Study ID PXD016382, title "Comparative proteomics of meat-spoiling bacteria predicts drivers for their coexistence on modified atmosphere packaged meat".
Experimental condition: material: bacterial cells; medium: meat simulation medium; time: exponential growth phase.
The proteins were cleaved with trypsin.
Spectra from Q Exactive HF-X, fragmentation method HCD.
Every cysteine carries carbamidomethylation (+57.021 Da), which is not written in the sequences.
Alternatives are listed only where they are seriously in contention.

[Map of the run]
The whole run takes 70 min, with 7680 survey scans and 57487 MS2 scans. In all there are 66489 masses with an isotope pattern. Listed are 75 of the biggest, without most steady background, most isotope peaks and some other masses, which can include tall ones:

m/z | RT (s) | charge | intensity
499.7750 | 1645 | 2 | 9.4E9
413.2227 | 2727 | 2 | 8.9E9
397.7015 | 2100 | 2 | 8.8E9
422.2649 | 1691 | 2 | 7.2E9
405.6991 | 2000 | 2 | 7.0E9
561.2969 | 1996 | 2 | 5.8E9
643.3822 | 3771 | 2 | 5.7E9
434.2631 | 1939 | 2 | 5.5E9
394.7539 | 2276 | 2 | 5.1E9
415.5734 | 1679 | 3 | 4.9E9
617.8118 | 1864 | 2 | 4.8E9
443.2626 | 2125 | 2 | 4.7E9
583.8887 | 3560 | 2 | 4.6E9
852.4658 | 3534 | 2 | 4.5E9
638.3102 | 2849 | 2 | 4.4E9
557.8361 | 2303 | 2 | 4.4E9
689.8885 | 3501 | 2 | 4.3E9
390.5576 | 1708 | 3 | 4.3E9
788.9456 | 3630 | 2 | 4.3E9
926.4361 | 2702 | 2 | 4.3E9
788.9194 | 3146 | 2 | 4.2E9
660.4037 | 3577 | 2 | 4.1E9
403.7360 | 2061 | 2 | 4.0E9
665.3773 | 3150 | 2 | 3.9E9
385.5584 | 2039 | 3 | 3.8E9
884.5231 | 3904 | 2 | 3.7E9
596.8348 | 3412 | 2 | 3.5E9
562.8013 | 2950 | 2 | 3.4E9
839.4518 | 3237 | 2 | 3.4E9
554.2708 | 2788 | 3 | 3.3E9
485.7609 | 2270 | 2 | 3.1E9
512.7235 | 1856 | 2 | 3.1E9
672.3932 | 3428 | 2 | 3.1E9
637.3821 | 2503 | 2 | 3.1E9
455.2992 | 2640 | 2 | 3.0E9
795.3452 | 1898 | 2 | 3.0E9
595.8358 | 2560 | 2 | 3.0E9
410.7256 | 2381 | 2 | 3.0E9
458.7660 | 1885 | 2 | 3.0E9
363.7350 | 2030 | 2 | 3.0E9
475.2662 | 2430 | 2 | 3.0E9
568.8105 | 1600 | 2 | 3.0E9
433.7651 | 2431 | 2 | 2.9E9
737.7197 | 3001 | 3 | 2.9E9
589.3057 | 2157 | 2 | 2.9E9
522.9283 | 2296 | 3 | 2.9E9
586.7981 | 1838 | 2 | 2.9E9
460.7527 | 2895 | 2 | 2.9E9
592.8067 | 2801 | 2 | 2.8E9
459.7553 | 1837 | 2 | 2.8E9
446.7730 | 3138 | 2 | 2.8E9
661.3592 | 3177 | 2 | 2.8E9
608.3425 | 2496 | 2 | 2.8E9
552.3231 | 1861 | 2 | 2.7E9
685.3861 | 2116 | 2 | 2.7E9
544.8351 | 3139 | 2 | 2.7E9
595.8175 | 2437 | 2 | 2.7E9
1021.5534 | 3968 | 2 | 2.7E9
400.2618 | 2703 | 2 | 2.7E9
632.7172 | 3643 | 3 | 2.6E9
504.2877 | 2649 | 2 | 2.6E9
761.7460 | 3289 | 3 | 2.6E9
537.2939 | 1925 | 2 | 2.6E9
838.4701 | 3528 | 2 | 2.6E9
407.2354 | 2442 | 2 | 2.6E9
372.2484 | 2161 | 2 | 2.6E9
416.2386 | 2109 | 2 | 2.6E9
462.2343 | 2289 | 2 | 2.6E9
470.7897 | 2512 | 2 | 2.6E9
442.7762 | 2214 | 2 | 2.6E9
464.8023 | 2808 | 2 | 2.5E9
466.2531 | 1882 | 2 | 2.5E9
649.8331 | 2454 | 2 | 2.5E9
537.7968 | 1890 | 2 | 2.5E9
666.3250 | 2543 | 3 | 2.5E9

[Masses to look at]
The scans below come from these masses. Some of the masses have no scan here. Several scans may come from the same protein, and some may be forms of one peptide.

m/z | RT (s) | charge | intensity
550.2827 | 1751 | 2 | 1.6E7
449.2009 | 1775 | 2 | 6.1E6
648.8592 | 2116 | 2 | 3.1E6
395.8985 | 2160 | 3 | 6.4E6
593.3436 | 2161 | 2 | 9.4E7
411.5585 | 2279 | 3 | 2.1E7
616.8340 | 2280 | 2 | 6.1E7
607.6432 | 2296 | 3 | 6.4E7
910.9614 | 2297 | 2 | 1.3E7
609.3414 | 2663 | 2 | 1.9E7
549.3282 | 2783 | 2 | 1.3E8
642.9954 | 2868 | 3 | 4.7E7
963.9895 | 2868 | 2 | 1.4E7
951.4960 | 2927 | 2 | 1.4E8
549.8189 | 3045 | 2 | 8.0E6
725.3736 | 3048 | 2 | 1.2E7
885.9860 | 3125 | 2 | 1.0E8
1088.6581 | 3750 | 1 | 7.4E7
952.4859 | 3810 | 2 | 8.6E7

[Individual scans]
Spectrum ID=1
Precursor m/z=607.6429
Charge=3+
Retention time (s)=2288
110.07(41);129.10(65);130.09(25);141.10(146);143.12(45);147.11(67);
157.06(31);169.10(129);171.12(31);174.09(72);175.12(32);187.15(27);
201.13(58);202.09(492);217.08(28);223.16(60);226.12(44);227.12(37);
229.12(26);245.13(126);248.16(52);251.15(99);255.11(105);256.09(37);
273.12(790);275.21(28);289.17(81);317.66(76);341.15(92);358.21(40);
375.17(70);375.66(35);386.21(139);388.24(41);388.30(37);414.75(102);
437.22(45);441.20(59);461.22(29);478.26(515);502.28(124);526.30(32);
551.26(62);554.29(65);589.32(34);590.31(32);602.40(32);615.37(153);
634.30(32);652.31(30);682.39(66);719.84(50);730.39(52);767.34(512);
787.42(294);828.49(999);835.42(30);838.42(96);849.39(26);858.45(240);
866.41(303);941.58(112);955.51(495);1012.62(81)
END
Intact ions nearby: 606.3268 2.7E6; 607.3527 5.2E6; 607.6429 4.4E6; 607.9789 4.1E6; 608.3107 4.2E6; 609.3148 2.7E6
Annotated peaks: 175.12 is y1 +R; 289.17 is y3 +GG; 388.24 is y4 +V; 502.28 is y5 +N; 615.37 is y6 +I; 730.39 is y7 +D; 787.42 is y8 +G; 858.45 is y9 +A; 955.51 is y10 +P; 478.26 is y10 2+; 251.15 is b2 +HI; 437.22 is b4 +GE; 551.26 is b5 +N; 652.31 is b6 +T; 767.34 is b7 +D; 866.41 is b8 +V; 634.30 is b6-H2O; 317.66 is b6-H2O 2+; 375.17 is b7-H2O 2+; 375.66 is b7-NH3 2+; 223.16 is a2; 838.42 is a8; 141.10 is PA-CO internal; 143.12 is IG-CO internal; 169.10 is PA internal; 171.12 is IG internal; 201.13 is DI-CO internal; 217.08 is TD internal; 226.12 is PAG internal; 229.12 is DI internal; 341.15 is PAGD internal; 110.07 is H immonium
Hits:
1. HIGENTDVPAGDINVGGR, 99%
From: Glutamate dehydrogenase (gdhA, A0A1D2LUZ6)
Probably mixed in: NSAIPEVDLKK/2 at m/z 607.35, with 147.11 is y1; 202.09 is b2; 273.12 is b3; 275.21 is y2; 386.21 is b4; 388.30 is y3; 602.40 is y5; 828.49 is y7; 941.58 is y8; 1012.62 is y9

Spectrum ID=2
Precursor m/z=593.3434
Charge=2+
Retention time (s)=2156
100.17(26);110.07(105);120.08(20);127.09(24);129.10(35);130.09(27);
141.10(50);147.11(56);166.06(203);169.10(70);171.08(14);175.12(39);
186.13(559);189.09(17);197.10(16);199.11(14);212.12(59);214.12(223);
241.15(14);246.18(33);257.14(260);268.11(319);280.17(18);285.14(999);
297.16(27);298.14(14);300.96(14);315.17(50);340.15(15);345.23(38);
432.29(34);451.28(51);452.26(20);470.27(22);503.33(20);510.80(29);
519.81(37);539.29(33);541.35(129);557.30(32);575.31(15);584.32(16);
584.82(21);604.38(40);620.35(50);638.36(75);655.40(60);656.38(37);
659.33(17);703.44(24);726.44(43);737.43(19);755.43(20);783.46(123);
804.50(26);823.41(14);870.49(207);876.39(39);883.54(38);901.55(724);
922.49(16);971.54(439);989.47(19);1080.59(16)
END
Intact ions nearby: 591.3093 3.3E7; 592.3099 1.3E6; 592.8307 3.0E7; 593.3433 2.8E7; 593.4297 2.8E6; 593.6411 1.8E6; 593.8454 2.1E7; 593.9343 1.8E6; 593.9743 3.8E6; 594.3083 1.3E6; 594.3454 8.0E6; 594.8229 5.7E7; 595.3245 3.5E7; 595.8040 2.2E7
Annotated peaks: 147.11 is y1 +K; 246.18 is y2 +V; 432.29 is y4 +SV; 503.33 is y5 +A; 604.38 is y6 +T; 703.44 is y7 +V; 804.50 is y8 +T; 901.55 is y9 +P; 451.28 is y9 2+; 519.81 is y10 2+ +H; 285.14 is b2 +FH; 129.10 is y1-H2O; 130.09 is y1-NH3; 883.54 is y9-H2O; 510.80 is y10-H2O 2+; 922.49 is b9-H2O; 257.14 is a2; 199.11 is PT internal; 470.27 is PTVTA internal; 557.30 is PTVTAS internal; 110.07 is H immonium; 120.08 is F immonium
Hits:
1. FHPTVTASVVK, 99%
From: Glutamate dehydrogenase (gdhA, A0A1D2LUZ6)

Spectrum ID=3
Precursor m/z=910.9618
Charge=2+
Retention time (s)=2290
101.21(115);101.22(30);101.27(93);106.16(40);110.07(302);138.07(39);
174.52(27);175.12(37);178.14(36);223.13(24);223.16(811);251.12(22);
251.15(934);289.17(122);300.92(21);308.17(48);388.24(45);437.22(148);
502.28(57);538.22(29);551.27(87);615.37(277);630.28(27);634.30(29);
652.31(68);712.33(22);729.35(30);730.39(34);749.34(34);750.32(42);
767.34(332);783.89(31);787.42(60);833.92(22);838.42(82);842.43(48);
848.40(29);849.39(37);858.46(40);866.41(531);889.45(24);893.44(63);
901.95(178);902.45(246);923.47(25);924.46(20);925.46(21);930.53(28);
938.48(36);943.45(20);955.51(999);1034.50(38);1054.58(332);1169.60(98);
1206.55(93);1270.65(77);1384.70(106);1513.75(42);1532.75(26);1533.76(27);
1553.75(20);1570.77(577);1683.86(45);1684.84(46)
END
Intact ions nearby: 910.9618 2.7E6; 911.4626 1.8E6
The same neutral mass as scan 1, in a different charge state and at about the same time. Shared peaks include scan 1's y1, y3, y4, y5, y6, y8, y9 and y10.
Annotated peaks: 175.12 is y1 +R; 289.17 is y3 +GG; 388.24 is y4 +V; 502.28 is y5 +N; 615.37 is y6 +I; 787.42 is y8 +GD; 858.46 is y9 +A; 955.51 is y10 +P; 1054.58 is y11 +V; 1169.60 is y12 +D; 1270.65 is y13 +T; 1384.70 is y14 +N; 1513.75 is y15 +E; 1570.77 is y16 +G; 1683.86 is y17 +I; 842.43 is y17 2+; 251.15 is b2 +HI; 308.17 is b3 +G; 437.22 is b4 +E; 551.27 is b5 +N; 652.31 is b6 +T; 767.34 is b7 +D; 866.41 is b8 +V; 1034.50 is b10 +PA; 1206.55 is b12 +GD; 1532.75 is b15 +INV; 938.48 is y10-NH3; 1553.75 is y16-NH3; 833.92 is y17-NH3 2+; 634.30 is b6-H2O; 749.34 is b7-H2O; 750.32 is b7-NH3; 848.40 is b8-H2O; 849.39 is b8-NH3; 223.16 is a2; 838.42 is a8; 901.95 is precursor-H2O 2+; 902.45 is precursor-NH3 2+; 110.07 is H immonium; 1533.76 is b15 isotope
Hits:
1. HIGENTDVPAGDINVGGR, 99%
From: Glutamate dehydrogenase (gdhA, A0A1D2LUZ6)

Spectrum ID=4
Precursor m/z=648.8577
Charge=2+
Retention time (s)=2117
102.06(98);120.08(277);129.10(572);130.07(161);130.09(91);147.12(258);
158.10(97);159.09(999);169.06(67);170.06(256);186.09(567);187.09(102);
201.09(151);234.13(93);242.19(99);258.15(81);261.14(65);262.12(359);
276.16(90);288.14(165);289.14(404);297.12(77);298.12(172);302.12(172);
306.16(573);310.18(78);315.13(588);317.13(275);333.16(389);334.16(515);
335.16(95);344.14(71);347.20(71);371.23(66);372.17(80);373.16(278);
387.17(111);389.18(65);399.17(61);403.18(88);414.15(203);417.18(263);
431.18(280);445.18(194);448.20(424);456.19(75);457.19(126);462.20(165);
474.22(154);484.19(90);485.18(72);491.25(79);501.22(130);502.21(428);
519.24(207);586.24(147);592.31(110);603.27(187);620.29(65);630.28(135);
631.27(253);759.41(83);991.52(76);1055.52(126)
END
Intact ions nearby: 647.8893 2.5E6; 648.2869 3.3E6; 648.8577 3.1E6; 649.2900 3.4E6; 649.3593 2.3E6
Annotated peaks: 147.12 is y1 +K; 310.18 is y2 +Y; 1055.52 is y8; 592.31 is y9 2+ +K; 242.19 is b2 +LK; 371.23 is b3 +E; 759.41 is b6 +IM[+15.9949]Q; 129.10 is y1-H2O; 130.09 is y1-NH3; 991.52 is y8-CH4SO; 102.06 is E immonium
Hits:
1. LKEIM[+15.9949]QDIYK, 90%
From: Glutamate dehydrogenase (gdhA, A0A1D2LUZ6)

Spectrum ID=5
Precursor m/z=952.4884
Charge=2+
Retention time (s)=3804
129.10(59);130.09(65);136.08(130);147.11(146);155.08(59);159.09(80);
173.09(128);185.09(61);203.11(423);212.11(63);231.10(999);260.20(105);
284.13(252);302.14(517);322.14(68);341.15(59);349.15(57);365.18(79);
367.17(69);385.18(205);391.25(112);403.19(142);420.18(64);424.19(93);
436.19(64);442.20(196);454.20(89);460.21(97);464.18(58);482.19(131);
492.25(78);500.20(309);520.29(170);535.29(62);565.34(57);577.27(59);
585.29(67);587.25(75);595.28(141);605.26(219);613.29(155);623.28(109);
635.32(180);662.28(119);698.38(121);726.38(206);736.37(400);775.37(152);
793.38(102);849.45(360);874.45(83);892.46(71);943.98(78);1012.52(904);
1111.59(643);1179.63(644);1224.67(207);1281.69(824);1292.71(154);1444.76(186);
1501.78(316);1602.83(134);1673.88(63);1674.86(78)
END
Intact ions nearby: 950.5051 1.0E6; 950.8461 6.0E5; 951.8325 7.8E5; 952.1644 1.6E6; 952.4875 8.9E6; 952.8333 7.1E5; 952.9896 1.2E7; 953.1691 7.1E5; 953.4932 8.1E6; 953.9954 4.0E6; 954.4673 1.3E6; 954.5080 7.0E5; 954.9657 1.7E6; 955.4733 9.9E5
Annotated peaks: 147.11 is y1 +K; 260.20 is y2 +L; 391.25 is y3 +M; 520.29 is y4 +E; 635.32 is y5 +D; 736.37 is y6 +T; 849.45 is y7 +L; 1012.52 is y8 +Y; 1111.59 is y9 +V; 1224.67 is y10 +L; 1281.69 is y11 +G; 1444.76 is y12 +Y; 1501.78 is y13 +G; 1602.83 is y14 +T; 1673.88 is y15 +A; 231.10 is b2 +TE; 302.14 is b3 +A; 403.19 is b4 +T; 460.21 is b5 +G; 623.28 is b6 +Y; 793.38 is b8 +GL; 892.46 is b9 +V; 129.10 is y1-H2O; 130.09 is y1-NH3; 284.13 is b3-H2O; 385.18 is b4-H2O; 442.20 is b5-H2O; 605.26 is b6-H2O; 775.37 is b8-H2O; 874.45 is b9-H2O; 203.11 is a2; 595.28 is a6; 155.08 is AT-H2O internal; 173.09 is AT internal; 322.14 is TGY internal; 136.08 is Y immonium
Hits:
1. TEATGYGLVYLTDEMLK, 99%
From: Glutamate dehydrogenase (gdhA, A0A1D2LUZ6)

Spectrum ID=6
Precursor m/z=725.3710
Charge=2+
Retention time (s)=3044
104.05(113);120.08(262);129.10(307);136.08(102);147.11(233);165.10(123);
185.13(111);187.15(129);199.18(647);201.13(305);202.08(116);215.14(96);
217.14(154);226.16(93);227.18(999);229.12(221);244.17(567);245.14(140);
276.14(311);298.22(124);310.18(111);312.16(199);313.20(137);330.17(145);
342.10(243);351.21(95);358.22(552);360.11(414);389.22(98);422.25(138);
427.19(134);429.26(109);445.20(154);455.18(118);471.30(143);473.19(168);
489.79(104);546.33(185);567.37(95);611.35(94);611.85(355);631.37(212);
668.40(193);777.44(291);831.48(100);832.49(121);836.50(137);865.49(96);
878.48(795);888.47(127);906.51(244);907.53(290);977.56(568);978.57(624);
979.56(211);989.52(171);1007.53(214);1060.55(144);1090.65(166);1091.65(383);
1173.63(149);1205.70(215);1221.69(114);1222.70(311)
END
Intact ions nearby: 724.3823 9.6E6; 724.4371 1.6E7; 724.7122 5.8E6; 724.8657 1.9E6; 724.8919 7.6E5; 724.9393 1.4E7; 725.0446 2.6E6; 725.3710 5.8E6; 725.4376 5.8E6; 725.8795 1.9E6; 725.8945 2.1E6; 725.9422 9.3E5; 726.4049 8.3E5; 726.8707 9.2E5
Annotated peaks: 147.11 is y1 +K; 351.21 is y3 +GF; 422.25 is y4 +A; 777.44 is y8; 389.22 is y8 2+; 878.48 is y9 +T; 977.56 is y10 +V; 1090.65 is y11 +L; 360.11 is b3 +EDD; 473.19 is b4 +L; 129.10 is y1-H2O; 342.10 is b3-H2O; 455.18 is b4-H2O; 445.20 is a4; 120.08 is F immonium; 978.57 is y10 isotope
Hits:
1. EDDLVTGANIAGFK, 90%
From: Glutamate dehydrogenase (gdhA, A0A1D2LUZ6)

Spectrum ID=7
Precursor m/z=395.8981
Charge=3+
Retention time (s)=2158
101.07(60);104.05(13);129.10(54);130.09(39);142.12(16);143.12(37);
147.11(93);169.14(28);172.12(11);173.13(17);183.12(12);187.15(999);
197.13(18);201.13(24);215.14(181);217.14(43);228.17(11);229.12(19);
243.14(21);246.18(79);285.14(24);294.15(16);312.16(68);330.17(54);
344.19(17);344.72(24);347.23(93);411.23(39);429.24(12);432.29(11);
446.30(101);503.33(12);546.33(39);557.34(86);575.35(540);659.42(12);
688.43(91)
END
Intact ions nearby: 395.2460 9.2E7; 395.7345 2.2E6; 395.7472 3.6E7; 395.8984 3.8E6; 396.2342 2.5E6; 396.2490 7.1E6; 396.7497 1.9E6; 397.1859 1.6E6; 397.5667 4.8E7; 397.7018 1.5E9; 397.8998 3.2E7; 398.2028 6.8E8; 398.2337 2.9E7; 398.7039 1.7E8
Same neutral mass as scan 2, in a different charge state and at about the same time. The peaks in common include that scan's b2, y1, y2, y4 and y5.
Annotated peaks: 147.11 is y1 +K; 246.18 is y2 +V; 173.13 is y3 2+ +V; 432.29 is y4 +S; 503.33 is y5 +A; 285.14 is b2 +FH; 129.10 is y1-H2O; 130.09 is y1-NH3; 228.17 is y2-H2O
Hits:
1. FHPTVTASVVK, 90%
From: Glutamate dehydrogenase (gdhA, A0A1D2LUZ6)
Probably mixed in: TLEVTVK/2 at m/z 395.25, with 215.14 is b2; 344.19 is b3; 347.23 is y3; 446.30 is y4; 575.35 is y5; 688.43 is y6

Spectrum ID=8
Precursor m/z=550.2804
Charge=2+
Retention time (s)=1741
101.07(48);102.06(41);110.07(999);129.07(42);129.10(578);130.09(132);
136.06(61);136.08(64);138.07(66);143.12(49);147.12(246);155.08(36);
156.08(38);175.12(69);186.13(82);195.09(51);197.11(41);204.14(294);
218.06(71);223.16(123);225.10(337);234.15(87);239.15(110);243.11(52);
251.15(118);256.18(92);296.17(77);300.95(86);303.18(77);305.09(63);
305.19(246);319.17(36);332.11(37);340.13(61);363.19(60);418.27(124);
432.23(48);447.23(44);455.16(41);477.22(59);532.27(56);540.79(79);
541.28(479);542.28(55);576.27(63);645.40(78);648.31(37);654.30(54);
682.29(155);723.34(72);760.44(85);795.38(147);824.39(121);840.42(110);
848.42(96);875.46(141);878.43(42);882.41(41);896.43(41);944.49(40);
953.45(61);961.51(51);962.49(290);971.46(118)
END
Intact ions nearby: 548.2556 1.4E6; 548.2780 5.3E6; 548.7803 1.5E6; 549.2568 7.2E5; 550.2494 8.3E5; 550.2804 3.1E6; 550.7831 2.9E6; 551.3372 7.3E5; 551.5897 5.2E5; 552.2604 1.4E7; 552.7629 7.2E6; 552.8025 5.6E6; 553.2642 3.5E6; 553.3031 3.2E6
Annotated peaks: 147.12 is y1 +K; 204.14 is y2 +G; 305.19 is y3 +T; 418.27 is y4 +L; 645.40 is y7 +AGV; 760.44 is y8 +D; 875.46 is y9 +N[+0.9840]; 962.49 is y10 +S; 225.10 is b2 +HS; 340.13 is b3 +N[+0.9840]; 455.16 is b4 +D; 682.29 is b7 +AGV; 795.38 is b8 +L; 896.43 is b9 +T; 953.45 is b10 +G; 129.10 is y1-H2O; 130.09 is y1-NH3; 186.13 is y2-H2O; 944.49 is y10-H2O; 197.11 is a2; 101.07 is AG-CO internal; 129.07 is AG internal; 110.07 is H immonium
Hits:
1. HSN[+0.9840]DAGVLTGK, 99%
From: Glutamate dehydrogenase (gdhA, A0A1D2LUZ6)

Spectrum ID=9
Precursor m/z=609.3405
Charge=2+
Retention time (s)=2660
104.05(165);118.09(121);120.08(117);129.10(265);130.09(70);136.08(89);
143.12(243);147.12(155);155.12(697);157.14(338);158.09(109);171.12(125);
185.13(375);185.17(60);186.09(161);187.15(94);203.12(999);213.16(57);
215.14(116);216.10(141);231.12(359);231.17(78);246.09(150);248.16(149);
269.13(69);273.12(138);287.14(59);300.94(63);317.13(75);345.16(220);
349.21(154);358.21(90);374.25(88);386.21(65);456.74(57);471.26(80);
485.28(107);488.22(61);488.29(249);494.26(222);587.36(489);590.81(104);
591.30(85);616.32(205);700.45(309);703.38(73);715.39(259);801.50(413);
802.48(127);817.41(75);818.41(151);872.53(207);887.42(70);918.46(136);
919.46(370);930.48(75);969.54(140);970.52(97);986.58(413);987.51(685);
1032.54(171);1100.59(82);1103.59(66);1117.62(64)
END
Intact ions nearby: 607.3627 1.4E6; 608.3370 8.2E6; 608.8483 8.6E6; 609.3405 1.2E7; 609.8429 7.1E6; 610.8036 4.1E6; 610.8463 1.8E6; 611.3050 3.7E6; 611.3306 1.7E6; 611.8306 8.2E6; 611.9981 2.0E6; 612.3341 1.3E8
Annotated peaks: 118.09 is y1 +V; 231.17 is y2 +I; 919.46 is y9; 485.28 is b5; 616.32 is b6 +M; 715.39 is b7 +V; 930.48 is b9 +SQ; 987.51 is b10 +G; 494.26 is b10 2+; 1100.59 is b11 +I; 213.16 is y2-H2O; 456.74 is b9-H2O 2+; 273.12 is SQG internal; 386.21 is SQGI internal; 104.05 is M immonium
Hits:
1. KVADAMVSQGIV, 99%
From: Glutamate dehydrogenase (gdhA, A0A1D2LUZ6)
Probably mixed in: VMNATLVNNLK/2 at m/z 608.85, with 147.12 is y1; 231.12 is b2; 345.16 is b3; 374.25 is y3; 488.29 is y4; 587.36 is y5; 700.45 is y6; 801.50 is y7; 872.53 is y8; 986.58 is y9; 1117.62 is y10

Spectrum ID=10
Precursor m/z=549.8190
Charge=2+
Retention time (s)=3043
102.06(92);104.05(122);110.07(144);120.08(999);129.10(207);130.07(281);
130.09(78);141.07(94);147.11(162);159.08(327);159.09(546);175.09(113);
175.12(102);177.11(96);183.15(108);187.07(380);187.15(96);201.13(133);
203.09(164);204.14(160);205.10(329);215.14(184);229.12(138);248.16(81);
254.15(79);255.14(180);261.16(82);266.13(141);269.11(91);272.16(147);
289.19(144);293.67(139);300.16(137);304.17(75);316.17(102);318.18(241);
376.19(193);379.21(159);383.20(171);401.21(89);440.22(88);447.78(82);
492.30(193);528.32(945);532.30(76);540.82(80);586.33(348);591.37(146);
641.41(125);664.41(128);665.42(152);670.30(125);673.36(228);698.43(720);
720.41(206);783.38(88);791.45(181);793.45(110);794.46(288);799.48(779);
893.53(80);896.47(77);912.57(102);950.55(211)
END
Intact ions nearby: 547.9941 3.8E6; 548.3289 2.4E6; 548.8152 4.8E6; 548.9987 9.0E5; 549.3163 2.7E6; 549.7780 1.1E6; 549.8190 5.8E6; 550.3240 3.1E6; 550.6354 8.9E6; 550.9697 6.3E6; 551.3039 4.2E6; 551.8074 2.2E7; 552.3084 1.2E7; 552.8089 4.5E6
Annotated peaks: 147.11 is y1 +K; 204.14 is y2 +G; 261.16 is y3 +G; 318.18 is y4 +G; 528.32 is y6 +PI; 641.41 is y7 +L; 698.43 is y8 +G; 799.48 is y9 +T; 912.57 is y10 +L; 492.30 is y11 2+ +A; 187.07 is b2 +N[+0.9840]A; 300.16 is b3 +L; 401.21 is b4 +T; 129.10 is y1-H2O; 130.09 is y1-NH3; 447.78 is y10-H2O 2+; 383.20 is b4-H2O; 440.22 is b5-H2O; 159.08 is a2; 272.16 is a3; 540.82 is precursor-H2O 2+
Hits:
1. N[+0.9840]ALTGLPIGGGK, 98%
From: Glutamate dehydrogenase (gdhA, A0A1D2LUZ6)

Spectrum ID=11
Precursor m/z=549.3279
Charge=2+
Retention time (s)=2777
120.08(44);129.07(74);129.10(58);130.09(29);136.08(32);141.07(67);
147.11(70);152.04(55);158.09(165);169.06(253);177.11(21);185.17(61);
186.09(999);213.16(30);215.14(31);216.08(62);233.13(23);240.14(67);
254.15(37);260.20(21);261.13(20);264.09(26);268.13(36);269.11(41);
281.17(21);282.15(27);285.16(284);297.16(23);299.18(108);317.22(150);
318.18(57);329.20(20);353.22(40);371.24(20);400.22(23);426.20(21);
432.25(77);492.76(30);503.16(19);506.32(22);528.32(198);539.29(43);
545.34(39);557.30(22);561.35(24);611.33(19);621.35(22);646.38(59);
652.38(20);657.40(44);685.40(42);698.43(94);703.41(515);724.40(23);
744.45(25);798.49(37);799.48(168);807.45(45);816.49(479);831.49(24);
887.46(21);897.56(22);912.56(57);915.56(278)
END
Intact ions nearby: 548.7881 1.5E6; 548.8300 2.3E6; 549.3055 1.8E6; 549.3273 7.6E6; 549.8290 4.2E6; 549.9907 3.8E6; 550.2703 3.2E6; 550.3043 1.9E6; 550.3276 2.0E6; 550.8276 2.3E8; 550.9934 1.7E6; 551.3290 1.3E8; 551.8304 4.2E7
Relative to scan 10, the neutral mass is about 0.98 Da lighter. The peaks in common include scan 10's y1, y4, y6, y8, y9 and y10. Moved by the same mass: that scan's b2 to 186.09, b3 to 299.18, b4 to 400.22.
Annotated peaks: 147.11 is y1 +K; 318.18 is y4 +GGG; 528.32 is y6 +PI; 698.43 is y8 +GL; 799.48 is y9 +T; 912.56 is y10 +L; 186.09 is b2 +NA; 299.18 is b3 +L; 400.22 is b4 +T; 129.10 is y1-H2O; 130.09 is y1-NH3; 169.06 is b2-NH3; 281.17 is b3-H2O; 282.15 is b3-NH3; 158.09 is a2; 215.14 is LT internal; 285.16 is IGGG internal
Hits:
1. NALTGLPIGGGK, 99%
From: Glutamate dehydrogenase (gdhA, A0A1D2LUZ6)

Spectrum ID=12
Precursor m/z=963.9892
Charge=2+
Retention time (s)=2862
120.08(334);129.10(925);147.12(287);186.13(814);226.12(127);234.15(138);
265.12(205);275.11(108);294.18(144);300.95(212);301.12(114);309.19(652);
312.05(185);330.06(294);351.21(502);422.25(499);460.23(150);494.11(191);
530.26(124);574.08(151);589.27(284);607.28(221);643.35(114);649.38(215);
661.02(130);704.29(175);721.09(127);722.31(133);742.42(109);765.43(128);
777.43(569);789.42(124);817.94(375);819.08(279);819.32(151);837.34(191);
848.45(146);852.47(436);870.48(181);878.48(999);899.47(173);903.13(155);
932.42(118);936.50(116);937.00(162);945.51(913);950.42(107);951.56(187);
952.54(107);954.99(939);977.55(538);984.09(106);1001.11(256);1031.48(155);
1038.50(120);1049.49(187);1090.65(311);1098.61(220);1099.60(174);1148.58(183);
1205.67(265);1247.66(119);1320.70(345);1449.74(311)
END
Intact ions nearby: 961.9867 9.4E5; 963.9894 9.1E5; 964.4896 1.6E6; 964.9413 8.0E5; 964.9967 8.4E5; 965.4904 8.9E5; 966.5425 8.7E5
Against scan 6, this peptide measures about 477.24 Da heavier. The peaks in common include scan 6's y1, y3, y4, y8, y9, y10 and y11. Shifted by that mass: scan 6's b3 to 837.34 (b7 here), b4 to 950.42 (b8 here).
Annotated peaks: 147.12 is y1 +K; 294.18 is y2 +F; 351.21 is y3 +G; 422.25 is y4 +A; 649.38 is y6 +NI; 777.43 is y8 +GA; 878.48 is y9 +T; 977.55 is y10 +V; 1090.65 is y11 +L; 1205.67 is y12 +D; 1320.70 is y13 +D; 1449.74 is y14 +E; 789.42 is y15 2+ +K; 817.94 is y16 2+ +G; 899.47 is y17 2+ +Y; 607.28 is b5; 722.31 is b6 +D; 837.34 is b7 +D; 950.42 is b8 +L; 1049.49 is b9 +V; 129.10 is y1-H2O; 275.11 is b2-H2O; 460.23 is b4-H2O; 589.27 is b5-H2O; 704.29 is b6-H2O; 819.32 is b7-H2O; 932.42 is b8-H2O; 1031.48 is b9-H2O; 265.12 is a2; 954.99 is precursor-H2O 2+; 186.13 is GK internal; 120.08 is F immonium
Hits:
1. EYGKEDDLVTGANIAGFK, 99%
From: Glutamate dehydrogenase (gdhA, A0A1D2LUZ6)

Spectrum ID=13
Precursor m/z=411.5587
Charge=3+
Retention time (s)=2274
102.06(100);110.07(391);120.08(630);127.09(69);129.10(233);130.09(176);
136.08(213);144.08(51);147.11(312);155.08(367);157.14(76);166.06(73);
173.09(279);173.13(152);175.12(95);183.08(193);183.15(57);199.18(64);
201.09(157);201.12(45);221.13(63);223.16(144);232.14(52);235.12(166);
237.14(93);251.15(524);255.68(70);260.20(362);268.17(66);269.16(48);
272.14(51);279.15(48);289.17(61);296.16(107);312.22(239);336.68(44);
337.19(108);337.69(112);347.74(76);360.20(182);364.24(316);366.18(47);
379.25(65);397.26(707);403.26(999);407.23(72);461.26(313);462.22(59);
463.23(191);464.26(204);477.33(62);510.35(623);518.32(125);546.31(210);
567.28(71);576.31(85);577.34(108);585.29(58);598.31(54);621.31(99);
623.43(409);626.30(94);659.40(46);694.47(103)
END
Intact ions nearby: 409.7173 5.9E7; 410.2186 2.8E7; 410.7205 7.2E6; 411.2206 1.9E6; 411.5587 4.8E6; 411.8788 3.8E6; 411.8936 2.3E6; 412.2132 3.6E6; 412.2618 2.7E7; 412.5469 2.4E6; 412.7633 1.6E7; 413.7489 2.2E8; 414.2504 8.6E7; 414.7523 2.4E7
Annotated peaks: 147.11 is y1 +K; 407.23 is y3 +PY; 464.26 is y4 +G; 577.34 is y5 +I; 237.14 is b2 +VH; 585.29 is b5 +FNS; 129.10 is y1-H2O; 130.09 is y1-NH3; 567.28 is b5-H2O; 268.17 is IGP internal; 110.07 is H immonium; 120.08 is F immonium; 136.08 is Y immonium
Hits:
1. VHFNSAIGPYK, 99%
From: Glutamate dehydrogenase (gdhA, A0A1D2LUZ6)

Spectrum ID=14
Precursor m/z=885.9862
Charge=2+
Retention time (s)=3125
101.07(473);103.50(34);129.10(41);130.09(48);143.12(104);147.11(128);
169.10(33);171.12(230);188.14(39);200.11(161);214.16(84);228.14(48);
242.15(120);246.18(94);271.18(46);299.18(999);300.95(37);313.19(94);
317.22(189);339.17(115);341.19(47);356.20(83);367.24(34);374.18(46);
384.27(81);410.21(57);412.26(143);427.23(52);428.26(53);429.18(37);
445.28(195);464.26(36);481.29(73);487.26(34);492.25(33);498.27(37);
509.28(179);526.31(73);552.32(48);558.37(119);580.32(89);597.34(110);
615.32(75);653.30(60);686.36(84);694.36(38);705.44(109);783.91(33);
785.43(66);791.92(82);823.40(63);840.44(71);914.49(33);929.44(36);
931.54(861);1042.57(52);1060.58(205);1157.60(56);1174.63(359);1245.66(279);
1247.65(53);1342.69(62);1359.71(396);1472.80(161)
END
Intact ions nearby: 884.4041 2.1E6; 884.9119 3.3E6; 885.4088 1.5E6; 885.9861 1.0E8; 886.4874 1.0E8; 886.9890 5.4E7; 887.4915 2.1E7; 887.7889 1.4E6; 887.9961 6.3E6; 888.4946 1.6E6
Annotated peaks: 147.11 is y1 +K; 246.18 is y2 +V; 317.22 is y3 +A; 445.28 is y4 +Q; 558.37 is y5 +L; 705.44 is y6 +F; 931.54 is y8 +PE; 1060.58 is y9 +E; 1174.63 is y10 +N; 1245.66 is y11 +A; 1359.71 is y12 +N; 1472.80 is y13 +L; 171.12 is b2 +VA; 299.18 is b3 +Q; 412.26 is b4 +L; 526.31 is b5 +N; 597.34 is b6 +A; 840.44 is b8 +NE; 129.10 is y1-H2O; 130.09 is y1-NH3; 428.26 is y4-NH3; 1042.57 is y9-H2O; 1157.60 is y10-NH3; 1342.69 is y12-NH3; 791.92 is y14-H2O 2+; 509.28 is b5-NH3; 580.32 is b6-NH3; 694.36 is b7-NH3; 823.40 is b8-NH3; 143.12 is a2; 271.18 is a3; 384.27 is a4; 200.11 is AQ internal; 214.16 is QL-CO internal; 228.14 is LN internal; 242.15 is QL internal; 313.19 is AQL internal; 356.20 is QLN internal; 374.18 is PEF internal; 429.18 is NANE internal; 487.26 is PEFL internal; 615.32 is PEFLQ internal; 686.36 is PEFLQA internal; 101.07 is Q immonium
Hits:
1. VAQLNANEPEFLQAVK, 99%
From: Glutamate dehydrogenase (gdhA, A0A1D2LUZ6)

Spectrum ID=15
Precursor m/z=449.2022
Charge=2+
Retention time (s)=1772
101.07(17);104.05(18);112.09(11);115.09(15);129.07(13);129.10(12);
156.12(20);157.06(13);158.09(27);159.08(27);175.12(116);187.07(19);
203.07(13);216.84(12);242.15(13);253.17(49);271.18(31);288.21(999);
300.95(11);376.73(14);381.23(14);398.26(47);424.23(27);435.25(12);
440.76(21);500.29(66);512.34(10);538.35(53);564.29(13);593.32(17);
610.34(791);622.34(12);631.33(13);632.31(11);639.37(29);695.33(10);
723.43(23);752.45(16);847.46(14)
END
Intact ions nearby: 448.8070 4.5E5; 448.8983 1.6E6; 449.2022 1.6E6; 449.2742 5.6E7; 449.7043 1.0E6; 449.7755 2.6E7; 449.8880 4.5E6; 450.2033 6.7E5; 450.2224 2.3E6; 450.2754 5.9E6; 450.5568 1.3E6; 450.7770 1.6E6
Annotated peaks: 175.12 is y1 +R; 435.25 is y3 +IM[+15.9949]; 564.29 is y4 +E; 695.33 is y5 +M; 203.07 is b2 +SD; 158.09 is y1-NH3; 500.29 is y4-CH4SO; 631.33 is y5-CH4SO; 104.05 is M immonium; 112.09 is R-NH3 immonium
Hits:
1. SDMEIM[+15.9949]R, 90%
From: Glutamate dehydrogenase (gdhA, A0A1D2LUZ6)

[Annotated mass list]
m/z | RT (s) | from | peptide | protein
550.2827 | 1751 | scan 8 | HSN[+0.9840]DAGVLTGK | gdhA
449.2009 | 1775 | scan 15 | SDMEIM[+15.9949]R | gdhA
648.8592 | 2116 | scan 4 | LKEIM[+15.9949]QDIYK | gdhA
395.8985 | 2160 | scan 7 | FHPTVTASVVK | gdhA
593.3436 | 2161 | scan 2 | FHPTVTASVVK | gdhA
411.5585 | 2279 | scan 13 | VHFNSAIGPYK | gdhA
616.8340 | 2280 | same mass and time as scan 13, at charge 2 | VHFNSAIGPYK | gdhA
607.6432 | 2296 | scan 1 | HIGENTDVPAGDINVGGR | gdhA
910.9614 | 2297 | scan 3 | HIGENTDVPAGDINVGGR | gdhA
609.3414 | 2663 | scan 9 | KVADAMVSQGIV | gdhA
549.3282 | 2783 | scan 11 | NALTGLPIGGGK | gdhA
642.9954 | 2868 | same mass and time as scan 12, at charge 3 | EYGKEDDLVTGANIAGFK | gdhA
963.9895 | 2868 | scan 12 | EYGKEDDLVTGANIAGFK | gdhA
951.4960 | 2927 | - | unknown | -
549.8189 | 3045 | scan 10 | N[+0.9840]ALTGLPIGGGK | gdhA
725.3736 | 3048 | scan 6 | EDDLVTGANIAGFK | gdhA
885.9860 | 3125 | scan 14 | VAQLNANEPEFLQAVK | gdhA
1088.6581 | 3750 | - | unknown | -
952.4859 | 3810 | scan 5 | TEATGYGLVYLTDEMLK | gdhA

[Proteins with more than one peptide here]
- Scans 1, 2, 3, 4, 5, 6, 7, 8, 9, 10, 11, 12, 13, 14 and 15: 12 peptides of Glutamate dehydrogenase (gdhA, A0A1D2LUZ6). These scans cover residues 17-32, 85-95, 100-110, 120-131, 142-148, 160-177, 191-201, 212-228, 405-414 and 422-451 of its 451 residues.